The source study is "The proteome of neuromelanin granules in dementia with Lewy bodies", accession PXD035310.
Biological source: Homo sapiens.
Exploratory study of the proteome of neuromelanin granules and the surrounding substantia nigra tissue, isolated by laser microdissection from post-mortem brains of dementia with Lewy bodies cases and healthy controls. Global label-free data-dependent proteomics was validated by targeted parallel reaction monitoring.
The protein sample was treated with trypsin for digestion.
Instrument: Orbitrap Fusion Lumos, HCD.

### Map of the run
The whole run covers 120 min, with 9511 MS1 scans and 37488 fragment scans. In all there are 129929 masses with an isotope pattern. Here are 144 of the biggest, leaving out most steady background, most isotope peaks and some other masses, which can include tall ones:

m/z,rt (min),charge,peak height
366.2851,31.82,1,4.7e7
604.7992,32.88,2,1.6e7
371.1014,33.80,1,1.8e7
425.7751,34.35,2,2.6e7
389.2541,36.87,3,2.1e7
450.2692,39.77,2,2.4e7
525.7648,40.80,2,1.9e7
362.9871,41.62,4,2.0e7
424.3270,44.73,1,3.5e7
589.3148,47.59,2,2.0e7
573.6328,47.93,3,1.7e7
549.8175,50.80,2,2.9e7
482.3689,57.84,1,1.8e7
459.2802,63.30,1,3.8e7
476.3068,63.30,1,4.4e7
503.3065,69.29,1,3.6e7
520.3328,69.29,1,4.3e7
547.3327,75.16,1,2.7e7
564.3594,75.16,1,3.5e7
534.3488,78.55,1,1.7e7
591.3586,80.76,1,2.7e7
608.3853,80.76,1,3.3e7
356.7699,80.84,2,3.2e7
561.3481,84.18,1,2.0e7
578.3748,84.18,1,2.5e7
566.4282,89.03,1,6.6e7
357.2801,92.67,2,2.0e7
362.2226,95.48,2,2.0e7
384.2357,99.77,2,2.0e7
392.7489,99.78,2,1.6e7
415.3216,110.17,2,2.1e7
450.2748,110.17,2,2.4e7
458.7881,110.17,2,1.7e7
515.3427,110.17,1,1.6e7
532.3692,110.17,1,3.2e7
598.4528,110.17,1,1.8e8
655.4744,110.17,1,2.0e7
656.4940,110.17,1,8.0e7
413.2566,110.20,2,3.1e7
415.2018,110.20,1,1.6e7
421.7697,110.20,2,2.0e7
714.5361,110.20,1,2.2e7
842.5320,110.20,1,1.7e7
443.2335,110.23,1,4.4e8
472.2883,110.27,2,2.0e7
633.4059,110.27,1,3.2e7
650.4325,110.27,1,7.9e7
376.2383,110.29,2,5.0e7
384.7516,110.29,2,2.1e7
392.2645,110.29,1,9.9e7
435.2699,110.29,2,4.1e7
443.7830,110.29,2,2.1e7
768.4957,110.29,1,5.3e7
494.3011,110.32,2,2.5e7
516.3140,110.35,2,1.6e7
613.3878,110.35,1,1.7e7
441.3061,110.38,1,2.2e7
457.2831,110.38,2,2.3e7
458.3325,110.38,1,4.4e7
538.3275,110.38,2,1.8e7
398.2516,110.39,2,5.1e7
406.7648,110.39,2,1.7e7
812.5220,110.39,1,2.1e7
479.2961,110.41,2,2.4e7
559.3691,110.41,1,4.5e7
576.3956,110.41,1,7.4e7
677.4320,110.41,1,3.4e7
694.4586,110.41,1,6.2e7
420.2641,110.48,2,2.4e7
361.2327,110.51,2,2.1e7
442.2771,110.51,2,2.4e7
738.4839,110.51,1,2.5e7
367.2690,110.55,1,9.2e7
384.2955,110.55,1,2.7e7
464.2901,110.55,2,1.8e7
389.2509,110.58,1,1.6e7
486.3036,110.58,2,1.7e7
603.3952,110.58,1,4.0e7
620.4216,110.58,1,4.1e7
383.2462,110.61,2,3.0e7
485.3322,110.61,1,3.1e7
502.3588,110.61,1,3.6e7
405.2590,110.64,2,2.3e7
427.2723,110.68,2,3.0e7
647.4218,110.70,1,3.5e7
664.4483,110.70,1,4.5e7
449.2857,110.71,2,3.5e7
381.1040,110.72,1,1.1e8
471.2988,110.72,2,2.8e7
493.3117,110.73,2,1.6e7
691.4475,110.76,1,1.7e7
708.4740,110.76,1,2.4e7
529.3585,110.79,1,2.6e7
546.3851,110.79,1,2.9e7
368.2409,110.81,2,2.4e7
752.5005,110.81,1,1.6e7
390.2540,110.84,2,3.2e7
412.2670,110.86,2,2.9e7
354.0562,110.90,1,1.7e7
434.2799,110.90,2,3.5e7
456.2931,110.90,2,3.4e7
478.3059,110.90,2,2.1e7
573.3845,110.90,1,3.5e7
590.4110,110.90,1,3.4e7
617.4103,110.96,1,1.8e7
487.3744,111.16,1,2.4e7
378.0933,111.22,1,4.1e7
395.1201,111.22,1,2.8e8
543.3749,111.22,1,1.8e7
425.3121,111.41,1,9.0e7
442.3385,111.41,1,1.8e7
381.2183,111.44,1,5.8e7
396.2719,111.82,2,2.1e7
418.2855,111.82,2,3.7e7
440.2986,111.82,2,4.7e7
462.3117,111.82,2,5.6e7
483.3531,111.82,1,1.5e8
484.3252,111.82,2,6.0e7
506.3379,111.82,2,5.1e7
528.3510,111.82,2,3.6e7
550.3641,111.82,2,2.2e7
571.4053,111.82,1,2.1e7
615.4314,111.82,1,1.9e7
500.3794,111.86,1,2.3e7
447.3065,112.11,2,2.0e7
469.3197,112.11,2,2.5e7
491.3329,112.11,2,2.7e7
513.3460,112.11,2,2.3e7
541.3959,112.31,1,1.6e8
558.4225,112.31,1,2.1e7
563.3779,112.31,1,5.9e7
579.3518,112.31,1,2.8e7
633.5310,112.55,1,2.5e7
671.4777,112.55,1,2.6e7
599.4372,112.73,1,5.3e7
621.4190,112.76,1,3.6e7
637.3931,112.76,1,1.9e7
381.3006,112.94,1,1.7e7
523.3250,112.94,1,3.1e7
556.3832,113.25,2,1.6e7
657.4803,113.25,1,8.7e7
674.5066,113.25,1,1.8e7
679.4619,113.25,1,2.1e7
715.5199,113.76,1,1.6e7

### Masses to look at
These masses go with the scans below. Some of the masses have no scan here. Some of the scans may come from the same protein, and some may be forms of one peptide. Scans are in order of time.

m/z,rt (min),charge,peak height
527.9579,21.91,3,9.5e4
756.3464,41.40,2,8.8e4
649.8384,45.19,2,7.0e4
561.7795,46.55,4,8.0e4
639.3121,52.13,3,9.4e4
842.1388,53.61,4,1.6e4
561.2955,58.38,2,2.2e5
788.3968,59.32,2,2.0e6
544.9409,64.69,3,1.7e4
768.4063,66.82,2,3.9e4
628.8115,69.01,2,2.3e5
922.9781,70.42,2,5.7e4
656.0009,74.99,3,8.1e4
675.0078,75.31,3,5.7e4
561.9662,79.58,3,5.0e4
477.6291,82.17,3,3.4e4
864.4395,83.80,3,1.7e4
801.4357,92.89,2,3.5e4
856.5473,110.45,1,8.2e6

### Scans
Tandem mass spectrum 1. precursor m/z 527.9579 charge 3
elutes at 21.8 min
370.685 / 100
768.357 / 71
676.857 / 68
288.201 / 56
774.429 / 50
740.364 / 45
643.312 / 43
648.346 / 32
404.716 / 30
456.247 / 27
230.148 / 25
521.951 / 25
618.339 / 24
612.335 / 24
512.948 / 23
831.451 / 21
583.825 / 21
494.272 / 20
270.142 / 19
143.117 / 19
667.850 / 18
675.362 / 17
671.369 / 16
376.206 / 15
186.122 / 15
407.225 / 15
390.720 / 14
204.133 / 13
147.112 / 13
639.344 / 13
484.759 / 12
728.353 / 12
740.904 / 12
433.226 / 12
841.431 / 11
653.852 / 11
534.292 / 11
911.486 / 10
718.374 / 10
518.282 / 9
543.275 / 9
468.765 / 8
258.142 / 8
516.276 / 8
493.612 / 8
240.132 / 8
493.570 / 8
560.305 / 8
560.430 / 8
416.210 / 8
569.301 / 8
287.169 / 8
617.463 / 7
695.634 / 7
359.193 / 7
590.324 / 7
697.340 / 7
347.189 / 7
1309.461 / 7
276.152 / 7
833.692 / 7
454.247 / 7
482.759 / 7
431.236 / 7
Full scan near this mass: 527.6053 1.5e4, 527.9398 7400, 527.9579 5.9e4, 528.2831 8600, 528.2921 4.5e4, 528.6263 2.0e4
Candidate: unidentified

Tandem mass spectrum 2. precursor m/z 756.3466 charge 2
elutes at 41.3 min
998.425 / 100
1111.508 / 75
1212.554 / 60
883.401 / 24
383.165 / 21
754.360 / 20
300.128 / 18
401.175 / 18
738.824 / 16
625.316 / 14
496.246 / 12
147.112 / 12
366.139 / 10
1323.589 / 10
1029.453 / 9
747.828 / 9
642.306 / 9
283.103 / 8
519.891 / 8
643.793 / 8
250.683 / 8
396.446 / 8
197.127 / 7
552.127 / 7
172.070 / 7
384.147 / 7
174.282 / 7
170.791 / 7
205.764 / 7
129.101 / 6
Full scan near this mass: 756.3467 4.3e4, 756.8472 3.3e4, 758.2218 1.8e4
Candidate: GNQTIDEEYDSIK (high, 99%)
Interpreted peaks:
129.101,y1-H2O
147.112,y1
172.070,b2
283.103,b3-NH3
300.128,b3
383.165,b4-H2O
384.147,b4-NH3
401.175,b4
496.246,b5-H2O
625.316,y5
747.828,prec-NH3++
754.360,y6
883.401,y7
998.425,y8
1111.508,y9
1212.554,y10
1323.589,y11-NH3

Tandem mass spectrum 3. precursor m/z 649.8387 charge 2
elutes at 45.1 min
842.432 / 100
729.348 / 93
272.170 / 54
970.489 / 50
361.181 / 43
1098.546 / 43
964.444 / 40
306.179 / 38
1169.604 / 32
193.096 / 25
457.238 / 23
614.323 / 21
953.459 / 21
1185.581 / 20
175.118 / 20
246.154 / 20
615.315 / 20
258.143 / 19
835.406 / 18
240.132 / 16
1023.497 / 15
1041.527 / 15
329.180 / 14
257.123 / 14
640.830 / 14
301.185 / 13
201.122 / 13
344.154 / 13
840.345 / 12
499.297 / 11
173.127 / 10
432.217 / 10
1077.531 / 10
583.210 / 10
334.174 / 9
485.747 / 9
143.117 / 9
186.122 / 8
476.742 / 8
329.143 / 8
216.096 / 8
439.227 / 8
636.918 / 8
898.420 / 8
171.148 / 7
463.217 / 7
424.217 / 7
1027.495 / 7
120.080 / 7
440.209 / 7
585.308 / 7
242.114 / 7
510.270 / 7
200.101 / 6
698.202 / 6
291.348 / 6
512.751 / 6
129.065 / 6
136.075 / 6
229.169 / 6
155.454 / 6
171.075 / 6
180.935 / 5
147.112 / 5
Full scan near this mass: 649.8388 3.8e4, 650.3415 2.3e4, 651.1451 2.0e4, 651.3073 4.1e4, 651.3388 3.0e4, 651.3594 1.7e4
Candidate: no confident match

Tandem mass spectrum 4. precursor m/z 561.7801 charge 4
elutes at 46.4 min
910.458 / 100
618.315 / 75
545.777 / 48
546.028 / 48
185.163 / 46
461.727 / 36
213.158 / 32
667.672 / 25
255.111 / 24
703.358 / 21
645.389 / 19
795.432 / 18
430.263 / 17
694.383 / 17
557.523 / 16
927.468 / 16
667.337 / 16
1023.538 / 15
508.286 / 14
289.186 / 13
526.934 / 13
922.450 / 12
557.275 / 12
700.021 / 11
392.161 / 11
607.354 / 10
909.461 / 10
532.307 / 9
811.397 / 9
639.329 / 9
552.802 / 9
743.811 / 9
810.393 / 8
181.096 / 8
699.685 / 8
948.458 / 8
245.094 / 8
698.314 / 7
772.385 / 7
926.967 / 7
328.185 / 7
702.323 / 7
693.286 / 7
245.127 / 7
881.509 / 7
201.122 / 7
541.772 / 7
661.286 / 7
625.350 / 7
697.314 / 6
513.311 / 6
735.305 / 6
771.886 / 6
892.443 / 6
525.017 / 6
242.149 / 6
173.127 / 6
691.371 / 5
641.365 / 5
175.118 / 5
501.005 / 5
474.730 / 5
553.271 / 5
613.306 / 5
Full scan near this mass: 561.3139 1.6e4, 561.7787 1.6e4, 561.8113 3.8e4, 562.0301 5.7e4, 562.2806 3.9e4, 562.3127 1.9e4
Candidate: M(ox)PFPVNHGASSEDTLLKDAAK (high, 99%)
Interpreted peaks:
181.096,b2-CH4SO
201.122,y2-NH3
245.094,b2
289.186,y3
392.161,b3
430.263,y8++
525.017,y20++++
532.307,y5
545.777,prec-CH4SO++++
546.028,prec-CH4SO++++ M+1
557.275,prec-H2O++++
557.523,prec-NH3++++
618.315,y18+++
639.329,y12++
645.389,y6
667.337,y19+++
667.672,y19+++ M+1
693.286,b13++
699.685,y20+++
700.021,y20+++ M+1
702.323,b6
703.358,y14++
735.305,b14-NH3++
743.811,b14++
771.886,y15++
772.385,y15++ M+1
926.967,y18++
Likely also present: VLDTSVAYVR (2+, m/z 561.81): y1 175.118, b2 213.158, b3 328.185, y4 508.286, y5 607.354, y6 694.383, y7 795.432, y8 910.458, y9 1023.538

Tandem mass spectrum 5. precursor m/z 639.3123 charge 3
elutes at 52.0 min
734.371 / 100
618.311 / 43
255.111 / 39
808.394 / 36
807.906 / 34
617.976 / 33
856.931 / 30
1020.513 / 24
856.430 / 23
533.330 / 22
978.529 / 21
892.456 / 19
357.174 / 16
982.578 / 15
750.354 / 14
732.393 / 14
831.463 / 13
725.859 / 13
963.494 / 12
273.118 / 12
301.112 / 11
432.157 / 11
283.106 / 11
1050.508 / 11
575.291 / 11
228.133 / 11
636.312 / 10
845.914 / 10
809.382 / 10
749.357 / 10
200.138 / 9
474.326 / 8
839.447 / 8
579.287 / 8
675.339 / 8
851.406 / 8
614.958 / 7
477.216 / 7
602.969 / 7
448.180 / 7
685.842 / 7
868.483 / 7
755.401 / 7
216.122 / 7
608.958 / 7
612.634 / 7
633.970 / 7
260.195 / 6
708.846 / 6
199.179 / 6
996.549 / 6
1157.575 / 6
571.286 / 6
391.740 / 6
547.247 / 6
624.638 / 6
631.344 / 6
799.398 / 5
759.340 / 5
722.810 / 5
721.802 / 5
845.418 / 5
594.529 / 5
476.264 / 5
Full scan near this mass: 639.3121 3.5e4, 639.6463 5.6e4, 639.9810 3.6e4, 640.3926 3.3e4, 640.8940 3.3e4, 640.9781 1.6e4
Candidate: (cam)-M(ox)PFPVNHGASSEDTLLK (fairly high, 90%)
Interpreted peaks:
260.195,y2
474.326,y4
477.216,b8++
547.247,b10-H2O++
571.286,y16+++
579.287,y11++
617.976,prec-CH4SO+++
618.311,prec-CH4SO+++ M+1
636.312,y12++
685.842,y13++
721.802,b13++
725.859,y14-NH3++
734.371,y14++
759.340,b6
799.398,y15-NH3++
807.906,y15++
856.430,y16++
856.931,y16++ M+1
892.456,y8
963.494,y9
1020.513,y10
1157.575,y11

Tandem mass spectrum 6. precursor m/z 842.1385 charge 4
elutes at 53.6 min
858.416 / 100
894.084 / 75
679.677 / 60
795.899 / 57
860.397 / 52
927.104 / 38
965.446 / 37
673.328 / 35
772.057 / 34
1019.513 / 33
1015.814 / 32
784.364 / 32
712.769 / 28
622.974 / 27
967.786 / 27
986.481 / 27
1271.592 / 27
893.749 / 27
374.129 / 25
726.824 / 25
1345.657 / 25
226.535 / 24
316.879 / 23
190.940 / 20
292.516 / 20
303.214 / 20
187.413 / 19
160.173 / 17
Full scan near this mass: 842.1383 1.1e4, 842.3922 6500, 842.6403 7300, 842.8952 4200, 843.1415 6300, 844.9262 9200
Candidate: none found

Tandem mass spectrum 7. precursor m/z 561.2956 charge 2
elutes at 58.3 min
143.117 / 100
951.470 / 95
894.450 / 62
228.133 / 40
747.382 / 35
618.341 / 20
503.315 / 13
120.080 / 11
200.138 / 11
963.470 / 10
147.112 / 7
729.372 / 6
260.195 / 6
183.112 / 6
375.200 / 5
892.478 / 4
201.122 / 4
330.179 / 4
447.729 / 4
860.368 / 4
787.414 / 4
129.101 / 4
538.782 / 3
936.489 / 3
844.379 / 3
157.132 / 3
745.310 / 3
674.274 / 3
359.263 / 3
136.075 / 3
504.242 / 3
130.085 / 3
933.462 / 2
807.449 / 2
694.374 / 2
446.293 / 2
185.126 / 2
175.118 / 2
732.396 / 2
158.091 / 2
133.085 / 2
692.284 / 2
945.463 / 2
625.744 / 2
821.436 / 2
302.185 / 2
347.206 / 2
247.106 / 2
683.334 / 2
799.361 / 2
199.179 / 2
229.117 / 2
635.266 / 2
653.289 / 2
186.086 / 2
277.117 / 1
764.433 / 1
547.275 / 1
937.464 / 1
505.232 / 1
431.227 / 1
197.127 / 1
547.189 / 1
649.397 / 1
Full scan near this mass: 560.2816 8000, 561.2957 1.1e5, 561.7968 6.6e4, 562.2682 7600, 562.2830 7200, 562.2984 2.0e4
Candidate: (cam)-LGFEDGSVLK (medium, 75%) or anything else (very low, 25%)
Interpreted peaks:
120.080,imm F
129.101,y1-H2O
130.085,y1-NH3
143.117,a1
147.112,y1
200.138,a2
228.133,b2
260.195,y2
277.117,internal FE
347.206,a3
359.263,y3
375.200,b3
446.293,y4
447.729,y8++
503.315,y5
504.242,b4
618.341,y6
729.372,y7-H2O
745.310,b7-H2O
747.382,y7
844.379,b8-H2O
894.450,y8
933.462,y9-H2O
951.470,y9

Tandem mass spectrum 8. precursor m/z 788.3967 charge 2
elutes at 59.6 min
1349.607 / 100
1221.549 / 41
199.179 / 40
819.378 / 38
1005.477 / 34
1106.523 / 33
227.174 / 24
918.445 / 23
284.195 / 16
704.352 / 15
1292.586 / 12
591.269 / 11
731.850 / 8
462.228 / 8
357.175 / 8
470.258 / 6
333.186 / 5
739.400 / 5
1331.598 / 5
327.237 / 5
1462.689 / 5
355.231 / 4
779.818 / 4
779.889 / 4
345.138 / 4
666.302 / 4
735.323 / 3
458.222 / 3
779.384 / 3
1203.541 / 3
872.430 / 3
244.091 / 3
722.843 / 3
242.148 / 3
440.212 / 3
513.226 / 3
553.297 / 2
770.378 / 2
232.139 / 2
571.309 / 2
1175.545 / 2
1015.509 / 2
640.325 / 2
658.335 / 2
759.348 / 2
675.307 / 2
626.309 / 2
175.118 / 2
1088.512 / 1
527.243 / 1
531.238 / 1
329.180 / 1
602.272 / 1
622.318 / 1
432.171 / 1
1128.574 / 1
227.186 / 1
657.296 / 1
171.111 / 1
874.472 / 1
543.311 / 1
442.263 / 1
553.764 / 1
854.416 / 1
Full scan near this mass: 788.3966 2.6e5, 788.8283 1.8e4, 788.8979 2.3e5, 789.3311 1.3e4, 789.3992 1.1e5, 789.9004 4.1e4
Candidate: ILGADTSVDLEETGR (high, 99%)
Interpreted peaks:
171.111,internal LG
175.118,y1
199.179,a2
227.174,b2
232.139,y2
242.148,internal LGA
244.091,internal GAD
284.195,b3
327.237,a4
333.186,y3
345.138,internal GADT
355.231,b4
357.175,internal LGAD
442.263,a5
462.228,y4
470.258,b5
543.311,a6
553.297,b6-H2O
553.764,y10++
571.309,b6
591.269,y5
602.272,y11-H2O++
640.325,b7-H2O
658.335,b7
666.302,y13-H2O++
675.307,y13++
704.352,y6
722.843,y14-H2O++
731.850,y14++
739.400,b8-H2O
779.384,prec-H2O++
779.889,prec-H2O++ M+1
819.378,y7
854.416,b9-H2O
872.430,b9
918.445,y8
1005.477,y9
1088.512,y10-H2O
1106.523,y10
1203.541,y11-H2O
1221.549,y11
1292.586,y12
1331.598,y13-H2O
1349.607,y13
1462.689,y14

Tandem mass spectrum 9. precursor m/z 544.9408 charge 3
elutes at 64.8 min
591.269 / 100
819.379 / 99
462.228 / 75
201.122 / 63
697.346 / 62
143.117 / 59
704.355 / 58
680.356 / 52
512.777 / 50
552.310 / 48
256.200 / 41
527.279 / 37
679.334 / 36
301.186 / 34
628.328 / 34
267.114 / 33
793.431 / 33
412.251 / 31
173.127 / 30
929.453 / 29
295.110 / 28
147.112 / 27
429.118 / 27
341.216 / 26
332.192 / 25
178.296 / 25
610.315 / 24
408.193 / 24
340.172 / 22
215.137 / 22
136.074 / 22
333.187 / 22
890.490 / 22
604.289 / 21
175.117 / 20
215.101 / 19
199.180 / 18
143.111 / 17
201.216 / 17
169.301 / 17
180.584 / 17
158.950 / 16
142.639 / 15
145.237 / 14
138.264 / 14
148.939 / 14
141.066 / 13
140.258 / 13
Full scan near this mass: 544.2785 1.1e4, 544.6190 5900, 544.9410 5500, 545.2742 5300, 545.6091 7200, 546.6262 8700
Against scan 8, the neutral mass is about 57.02 Da heavier. The peaks in common include that scan's y1, y3, y4, y5, y6 and y7. Moved by the same mass: that scan's b3 to 341.216, b4 to 412.251, b5 to 527.279, b6 to 628.328, b9 to 929.453.
Candidate: (cam)-ILGADTSVDLEETGR (medium, 75%) or anything else (very low, 25%)
Interpreted peaks:
143.117,a1
175.117,y1
215.101,internal VD
256.200,a2
333.187,y3
341.216,b3
412.251,b4
462.228,y4
527.279,b5
591.269,y5
610.315,b6-H2O
628.328,b6
697.346,b7-H2O
704.355,y6
819.379,y7
929.453,b9

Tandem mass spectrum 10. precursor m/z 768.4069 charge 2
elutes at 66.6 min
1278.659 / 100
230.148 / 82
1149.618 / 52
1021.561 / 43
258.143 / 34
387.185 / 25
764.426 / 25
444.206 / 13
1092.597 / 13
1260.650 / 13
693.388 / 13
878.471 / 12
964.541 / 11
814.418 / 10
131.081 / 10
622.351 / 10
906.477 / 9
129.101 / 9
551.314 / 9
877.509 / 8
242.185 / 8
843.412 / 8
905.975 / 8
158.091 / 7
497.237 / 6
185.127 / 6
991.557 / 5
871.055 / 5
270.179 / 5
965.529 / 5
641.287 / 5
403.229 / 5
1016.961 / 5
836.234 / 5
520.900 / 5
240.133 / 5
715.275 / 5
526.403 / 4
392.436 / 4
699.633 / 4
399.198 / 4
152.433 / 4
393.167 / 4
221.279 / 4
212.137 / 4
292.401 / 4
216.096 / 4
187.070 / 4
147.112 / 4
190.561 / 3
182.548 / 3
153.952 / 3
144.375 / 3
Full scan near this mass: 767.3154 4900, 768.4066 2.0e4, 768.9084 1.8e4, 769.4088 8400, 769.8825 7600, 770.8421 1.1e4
Candidate: (cam)-TVEGAGSIAAATGFVK (low, 50%) or anything else (low, 50%)
Interpreted peaks:
129.101,y1-H2O
131.081,a1
147.112,y1
185.127,internal IA
187.070,internal EG
216.096,internal AGS
230.148,a2
240.133,b2-H2O
258.143,b2
387.185,b3
444.206,b4
497.237,b5-H2O
551.314,y5
622.351,y6
641.287,b7-H2O
693.388,y7
764.426,y8
843.412,b9
877.509,y9
964.541,y10
1021.561,y11
1092.597,y12
1149.618,y13
1260.650,y14-H2O
1278.659,y14

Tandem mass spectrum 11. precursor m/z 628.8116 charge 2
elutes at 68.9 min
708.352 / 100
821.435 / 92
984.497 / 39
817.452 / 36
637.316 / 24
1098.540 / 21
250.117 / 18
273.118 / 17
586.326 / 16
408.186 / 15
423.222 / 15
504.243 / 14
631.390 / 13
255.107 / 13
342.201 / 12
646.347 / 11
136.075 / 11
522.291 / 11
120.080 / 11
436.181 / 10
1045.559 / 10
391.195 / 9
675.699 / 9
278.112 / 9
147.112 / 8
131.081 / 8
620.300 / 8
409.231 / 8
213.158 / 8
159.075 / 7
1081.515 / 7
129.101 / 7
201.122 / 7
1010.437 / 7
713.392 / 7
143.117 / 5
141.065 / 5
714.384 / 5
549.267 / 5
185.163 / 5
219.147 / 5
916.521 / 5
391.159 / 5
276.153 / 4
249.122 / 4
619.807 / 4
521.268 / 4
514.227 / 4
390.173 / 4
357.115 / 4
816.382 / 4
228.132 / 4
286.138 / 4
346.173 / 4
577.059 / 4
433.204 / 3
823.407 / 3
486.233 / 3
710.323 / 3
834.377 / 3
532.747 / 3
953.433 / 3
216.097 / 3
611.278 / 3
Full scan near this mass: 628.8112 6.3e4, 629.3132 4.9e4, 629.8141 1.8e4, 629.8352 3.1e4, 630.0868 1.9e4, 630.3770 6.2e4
Candidate: GTNYLADVFEK (high, 99%)
Interpreted peaks:
120.080,imm F
129.101,y1-H2O
131.081,a2
136.075,imm Y
141.065,b2-H2O
147.112,y1
159.075,b2
216.097,internal TN
250.117,internal NY-CO
255.107,b3-H2O
273.118,b3
276.153,y2
278.112,internal NY
286.138,internal ADV
391.195,internal NYL
408.186,a4
423.222,y3
433.204,internal ADVF
436.181,b4
521.268,a5
522.291,y4
549.267,b5
619.807,prec-H2O++
620.300,b6
637.316,y5
708.352,y6
816.382,b8-H2O
821.435,y7
984.497,y8
1081.515,y9-NH3
1098.540,y9
Likely also present: VLEVPPVVYSR (2+, m/z 629.36): b2 213.158, b3 342.201, y7 817.452, y8 916.521, y9 1045.559

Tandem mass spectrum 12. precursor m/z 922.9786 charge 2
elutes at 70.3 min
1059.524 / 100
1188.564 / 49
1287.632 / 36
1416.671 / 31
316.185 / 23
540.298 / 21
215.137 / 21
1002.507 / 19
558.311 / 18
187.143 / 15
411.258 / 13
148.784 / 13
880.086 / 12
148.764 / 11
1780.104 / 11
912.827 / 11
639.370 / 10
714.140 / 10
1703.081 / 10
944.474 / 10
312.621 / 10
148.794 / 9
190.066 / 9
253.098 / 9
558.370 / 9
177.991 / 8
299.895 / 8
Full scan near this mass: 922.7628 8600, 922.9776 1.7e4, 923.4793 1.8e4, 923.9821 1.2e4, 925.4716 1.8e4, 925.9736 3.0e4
Candidate: TITLEVEPSD(cam)TIENVK (very low, 20%) or TITLEVEPSDTIE(cam)NVK (very low, 15%) or anything else (medium, 65%)
Interpreted peaks (top candidate):
187.143,a2
215.137,b2
316.185,b3
411.258,b4-H2O
540.298,b5-H2O
558.311,b5
639.370,b6-H2O
1059.524,y9
1188.564,y10
1287.632,y11
1416.671,y12

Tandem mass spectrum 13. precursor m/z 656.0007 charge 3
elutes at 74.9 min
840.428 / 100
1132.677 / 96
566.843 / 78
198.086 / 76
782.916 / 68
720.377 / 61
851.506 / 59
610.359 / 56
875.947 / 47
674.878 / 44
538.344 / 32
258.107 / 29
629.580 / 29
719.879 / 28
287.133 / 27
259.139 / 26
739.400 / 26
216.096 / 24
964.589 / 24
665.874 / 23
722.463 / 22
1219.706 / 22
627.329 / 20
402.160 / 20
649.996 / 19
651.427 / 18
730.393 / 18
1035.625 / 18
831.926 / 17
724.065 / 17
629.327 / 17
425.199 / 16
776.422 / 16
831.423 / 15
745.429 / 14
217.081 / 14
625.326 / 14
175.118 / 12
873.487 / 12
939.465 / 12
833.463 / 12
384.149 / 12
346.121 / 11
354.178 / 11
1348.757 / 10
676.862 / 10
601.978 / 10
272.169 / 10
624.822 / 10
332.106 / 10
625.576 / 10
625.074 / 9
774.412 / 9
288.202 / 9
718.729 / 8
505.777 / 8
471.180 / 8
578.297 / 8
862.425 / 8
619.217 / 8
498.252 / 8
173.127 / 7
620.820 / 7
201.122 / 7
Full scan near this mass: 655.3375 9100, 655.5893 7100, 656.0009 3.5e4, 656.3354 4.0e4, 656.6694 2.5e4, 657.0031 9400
Candidate: GSAADSEESPAIEAIHLLR (high, 99%)
Interpreted peaks:
175.118,y1
198.086,b3-H2O
216.096,b3
217.081,internal SE
258.107,internal AAD
259.139,a4
287.133,b4
288.202,y2
332.106,internal DSE
346.121,internal SEE
384.149,b5-H2O
402.160,b5
471.180,b6-H2O
538.344,y4
566.843,y10++
610.359,y11++
649.996,prec-H2O+++
651.427,y5
665.874,y12-H2O++
674.878,y12++
722.463,y6
730.393,y13-H2O++
739.400,y13++
782.916,y14++
831.423,y15-H2O++
831.926,y15-H2O++ M+1
840.428,y15++
851.506,y7
875.947,y16++
964.589,y8
1035.625,y9
1132.677,y10
1219.706,y11
1348.757,y12

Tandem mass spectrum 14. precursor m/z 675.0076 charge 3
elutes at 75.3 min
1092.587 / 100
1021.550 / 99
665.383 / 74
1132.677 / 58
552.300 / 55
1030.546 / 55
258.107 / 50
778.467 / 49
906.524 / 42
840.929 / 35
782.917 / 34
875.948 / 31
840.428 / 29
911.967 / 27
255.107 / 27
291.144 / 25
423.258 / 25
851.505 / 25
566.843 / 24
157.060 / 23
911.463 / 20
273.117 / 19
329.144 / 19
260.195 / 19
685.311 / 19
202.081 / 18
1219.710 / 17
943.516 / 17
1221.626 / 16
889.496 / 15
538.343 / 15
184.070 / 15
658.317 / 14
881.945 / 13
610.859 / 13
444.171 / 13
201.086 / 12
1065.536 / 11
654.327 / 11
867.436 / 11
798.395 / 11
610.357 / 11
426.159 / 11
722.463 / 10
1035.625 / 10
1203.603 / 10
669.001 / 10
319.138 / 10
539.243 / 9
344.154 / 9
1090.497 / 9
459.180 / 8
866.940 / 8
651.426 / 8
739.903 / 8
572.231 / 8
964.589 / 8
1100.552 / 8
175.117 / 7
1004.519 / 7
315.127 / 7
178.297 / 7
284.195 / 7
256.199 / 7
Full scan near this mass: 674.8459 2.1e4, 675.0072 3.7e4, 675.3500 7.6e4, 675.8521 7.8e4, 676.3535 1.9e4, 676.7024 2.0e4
Against scan 13, this peptide measures about 57.02 Da heavier. Shared peaks include that scan's y9, y10, y10++, y11, y11++, y14++, y15++ and y16++. Shifted by that mass: scan 13's b3 to 273.117, b4 to 344.154, b5 to 459.180.
Candidate: (cam)-GSAADSEESPAIEAIHLLR (medium, 70%) or anything else (very low, 30%)
Interpreted peaks:
175.117,y1
184.070,b2-H2O
202.081,b2
255.107,b3-H2O
258.107,internal AAD
273.117,b3
344.154,b4
459.180,b5
538.343,y4
566.843,y10++
610.357,y11++
610.859,y11++ M+1
651.426,y5
669.001,prec-H2O+++
722.463,y6
782.917,y14++
840.428,y15++
840.929,y15++ M+1
851.505,y7
866.940,y16-H2O++
867.436,y16-NH3++
875.948,y16++
911.463,y17++
911.967,y17++ M+1
964.589,y8
1035.625,y9
1132.677,y10
1219.710,y11

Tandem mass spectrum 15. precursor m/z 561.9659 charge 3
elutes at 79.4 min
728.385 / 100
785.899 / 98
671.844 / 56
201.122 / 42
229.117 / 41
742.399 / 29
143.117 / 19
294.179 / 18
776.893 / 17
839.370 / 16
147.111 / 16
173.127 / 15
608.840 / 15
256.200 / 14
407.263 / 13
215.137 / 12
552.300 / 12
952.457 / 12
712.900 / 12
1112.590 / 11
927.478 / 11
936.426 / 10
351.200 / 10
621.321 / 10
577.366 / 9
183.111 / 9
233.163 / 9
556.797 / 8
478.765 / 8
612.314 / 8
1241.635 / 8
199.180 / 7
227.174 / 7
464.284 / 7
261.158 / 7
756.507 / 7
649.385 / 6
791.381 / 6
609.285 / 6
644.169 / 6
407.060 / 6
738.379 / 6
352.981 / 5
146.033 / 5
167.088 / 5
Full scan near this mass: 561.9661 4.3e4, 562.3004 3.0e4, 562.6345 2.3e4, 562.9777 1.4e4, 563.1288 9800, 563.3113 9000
Candidate: LDLTEK(cam)DYEILFK (fairly high, 85%) or anything else (very low, 15%)
Interpreted peaks:
147.111,y1
199.180,internal IL-CO
201.122,a2
215.137,internal LT
227.174,internal IL
229.117,b2
233.163,internal LF-CO
261.158,internal LF
294.179,y2
407.263,y3
556.797,y8++
612.314,y9-H2O++
621.321,y9++
649.385,y5
671.844,y10++
728.385,y11++
776.893,y12-H2O++
785.899,y12++
927.478,y7
1112.590,y8
1241.635,y9

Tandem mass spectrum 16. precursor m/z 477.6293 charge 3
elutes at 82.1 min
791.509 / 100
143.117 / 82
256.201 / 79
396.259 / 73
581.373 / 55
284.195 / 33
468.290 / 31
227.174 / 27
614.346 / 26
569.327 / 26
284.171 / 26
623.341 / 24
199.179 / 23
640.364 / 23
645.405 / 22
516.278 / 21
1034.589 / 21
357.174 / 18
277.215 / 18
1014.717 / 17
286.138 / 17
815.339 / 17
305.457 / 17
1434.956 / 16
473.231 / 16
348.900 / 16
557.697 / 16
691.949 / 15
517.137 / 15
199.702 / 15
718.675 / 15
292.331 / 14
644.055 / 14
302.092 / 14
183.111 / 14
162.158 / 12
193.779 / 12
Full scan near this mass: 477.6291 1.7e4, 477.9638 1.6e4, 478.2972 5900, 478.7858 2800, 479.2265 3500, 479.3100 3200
Candidate: (cam)-LLLDGAPLIAIHK (medium, 70%) or anything else (very low, 30%)
Interpreted peaks:
143.117,a1
199.179,internal LL-CO
227.174,internal LL
256.201,a2
284.171,y2
284.195,b2
286.138,internal LDG
357.174,internal LDGA
396.259,y7++
468.290,y4
569.327,b5
581.373,y5
640.364,b6
645.405,internal PLIAIH
791.509,y7
1034.589,y10

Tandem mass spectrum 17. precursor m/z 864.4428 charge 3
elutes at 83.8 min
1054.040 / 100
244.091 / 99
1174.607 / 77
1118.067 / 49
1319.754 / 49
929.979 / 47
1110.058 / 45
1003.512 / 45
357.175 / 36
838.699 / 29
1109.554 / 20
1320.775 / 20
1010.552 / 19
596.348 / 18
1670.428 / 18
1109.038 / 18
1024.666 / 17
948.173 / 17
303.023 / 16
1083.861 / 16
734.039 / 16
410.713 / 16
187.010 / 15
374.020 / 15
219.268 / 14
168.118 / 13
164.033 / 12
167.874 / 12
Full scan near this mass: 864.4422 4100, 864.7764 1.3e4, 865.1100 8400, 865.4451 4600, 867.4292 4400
Candidate: DQLQTFSEEH(cam)PVLLTEAPLNPR (very low, 25%) or DQLQTFSE(cam)EHPVLLTEAPLNPR (very low, 5%) or DQLQTFSEE(cam)HPVLLTEAPLNPR (very low, 5%) or anything else (medium, 65%)
Interpreted peaks (top candidate):
244.091,b2
357.175,b3
596.348,y5
929.979,y16++
1003.512,y17++
1010.552,y9
1054.040,y18++
1109.554,y19-NH3++
1110.058,y19-NH3++ M+1
1118.067,y19++
1174.607,y20++
1319.754,y12

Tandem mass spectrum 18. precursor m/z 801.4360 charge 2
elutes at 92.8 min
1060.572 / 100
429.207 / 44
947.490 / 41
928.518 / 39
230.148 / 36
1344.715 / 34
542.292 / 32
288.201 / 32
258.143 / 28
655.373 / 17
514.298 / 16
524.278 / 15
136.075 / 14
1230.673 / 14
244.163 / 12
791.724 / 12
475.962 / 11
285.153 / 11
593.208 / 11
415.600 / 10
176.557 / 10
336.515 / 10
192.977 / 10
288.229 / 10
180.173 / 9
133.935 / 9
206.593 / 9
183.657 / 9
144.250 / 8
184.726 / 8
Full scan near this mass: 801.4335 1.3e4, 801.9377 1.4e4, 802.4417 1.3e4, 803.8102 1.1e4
Candidate: (cam)-SINGILFPGGSVDLR (very low, 30%) or anything else (medium, 70%)
Interpreted peaks:
230.148,a2
258.143,b2
285.153,internal ING
288.201,y2
429.207,b4
514.298,a5
524.278,b5-H2O
542.292,b5
655.373,b6
947.490,y9
1060.572,y10
1230.673,y12
1344.715,y13

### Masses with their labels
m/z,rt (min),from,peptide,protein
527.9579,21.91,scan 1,not assigned,-
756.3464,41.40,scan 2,GNQTIDEEYDSIK,SLC2A13
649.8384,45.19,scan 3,not assigned,-
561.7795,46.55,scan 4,M(ox)PFPVNHGASSEDTLLKDAAK,UCHL1
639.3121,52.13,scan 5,(cam)-M(ox)PFPVNHGASSEDTLLK,UCHL1
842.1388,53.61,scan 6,not assigned,-
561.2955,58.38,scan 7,(cam)-LGFEDGSVLK (uncertain),"UCHL1, if the peptide is right"
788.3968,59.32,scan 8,ILGADTSVDLEETGR,ATP5F1A
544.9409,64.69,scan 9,(cam)-ILGADTSVDLEETGR (uncertain),"ATP5F1A, if the peptide is right"
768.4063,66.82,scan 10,(cam)-TVEGAGSIAAATGFVK (uncertain),"SNCA, if the peptide is right"
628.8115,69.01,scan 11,GTNYLADVFEK,S100A7
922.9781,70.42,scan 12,TITLEVEPSD(cam)TIENVK (only a guess),"RPS27A (or a close relative), if the peptide is right"
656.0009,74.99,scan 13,GSAADSEESPAIEAIHLLR,ALAD
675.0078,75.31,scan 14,(cam)-GSAADSEESPAIEAIHLLR (uncertain),"ALAD, if the peptide is right"
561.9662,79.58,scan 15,LDLTEK(cam)DYEILFK,GGH
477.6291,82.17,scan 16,(cam)-LLLDGAPLIAIHK (uncertain),"HDHD2, if the peptide is right"
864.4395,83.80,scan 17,DQLQTFSEEH(cam)PVLLTEAPLNPR (only a guess),"ACTR1A, if the peptide is right"
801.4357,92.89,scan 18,(cam)-SINGILFPGGSVDLR (only a guess),"GGH, if the peptide is right"
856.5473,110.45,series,"likely an ethoxylated polymer, one of a series 44.026 Da apart in neutral mass",-

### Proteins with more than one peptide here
- Scans 4 and 5: 2 peptides of Ubiquitin carboxyl-terminal hydrolase isozyme L1 (UCHL1, P09936). These scans cover residues 179-199 of its 223 residues. Scan 7 may belong here too.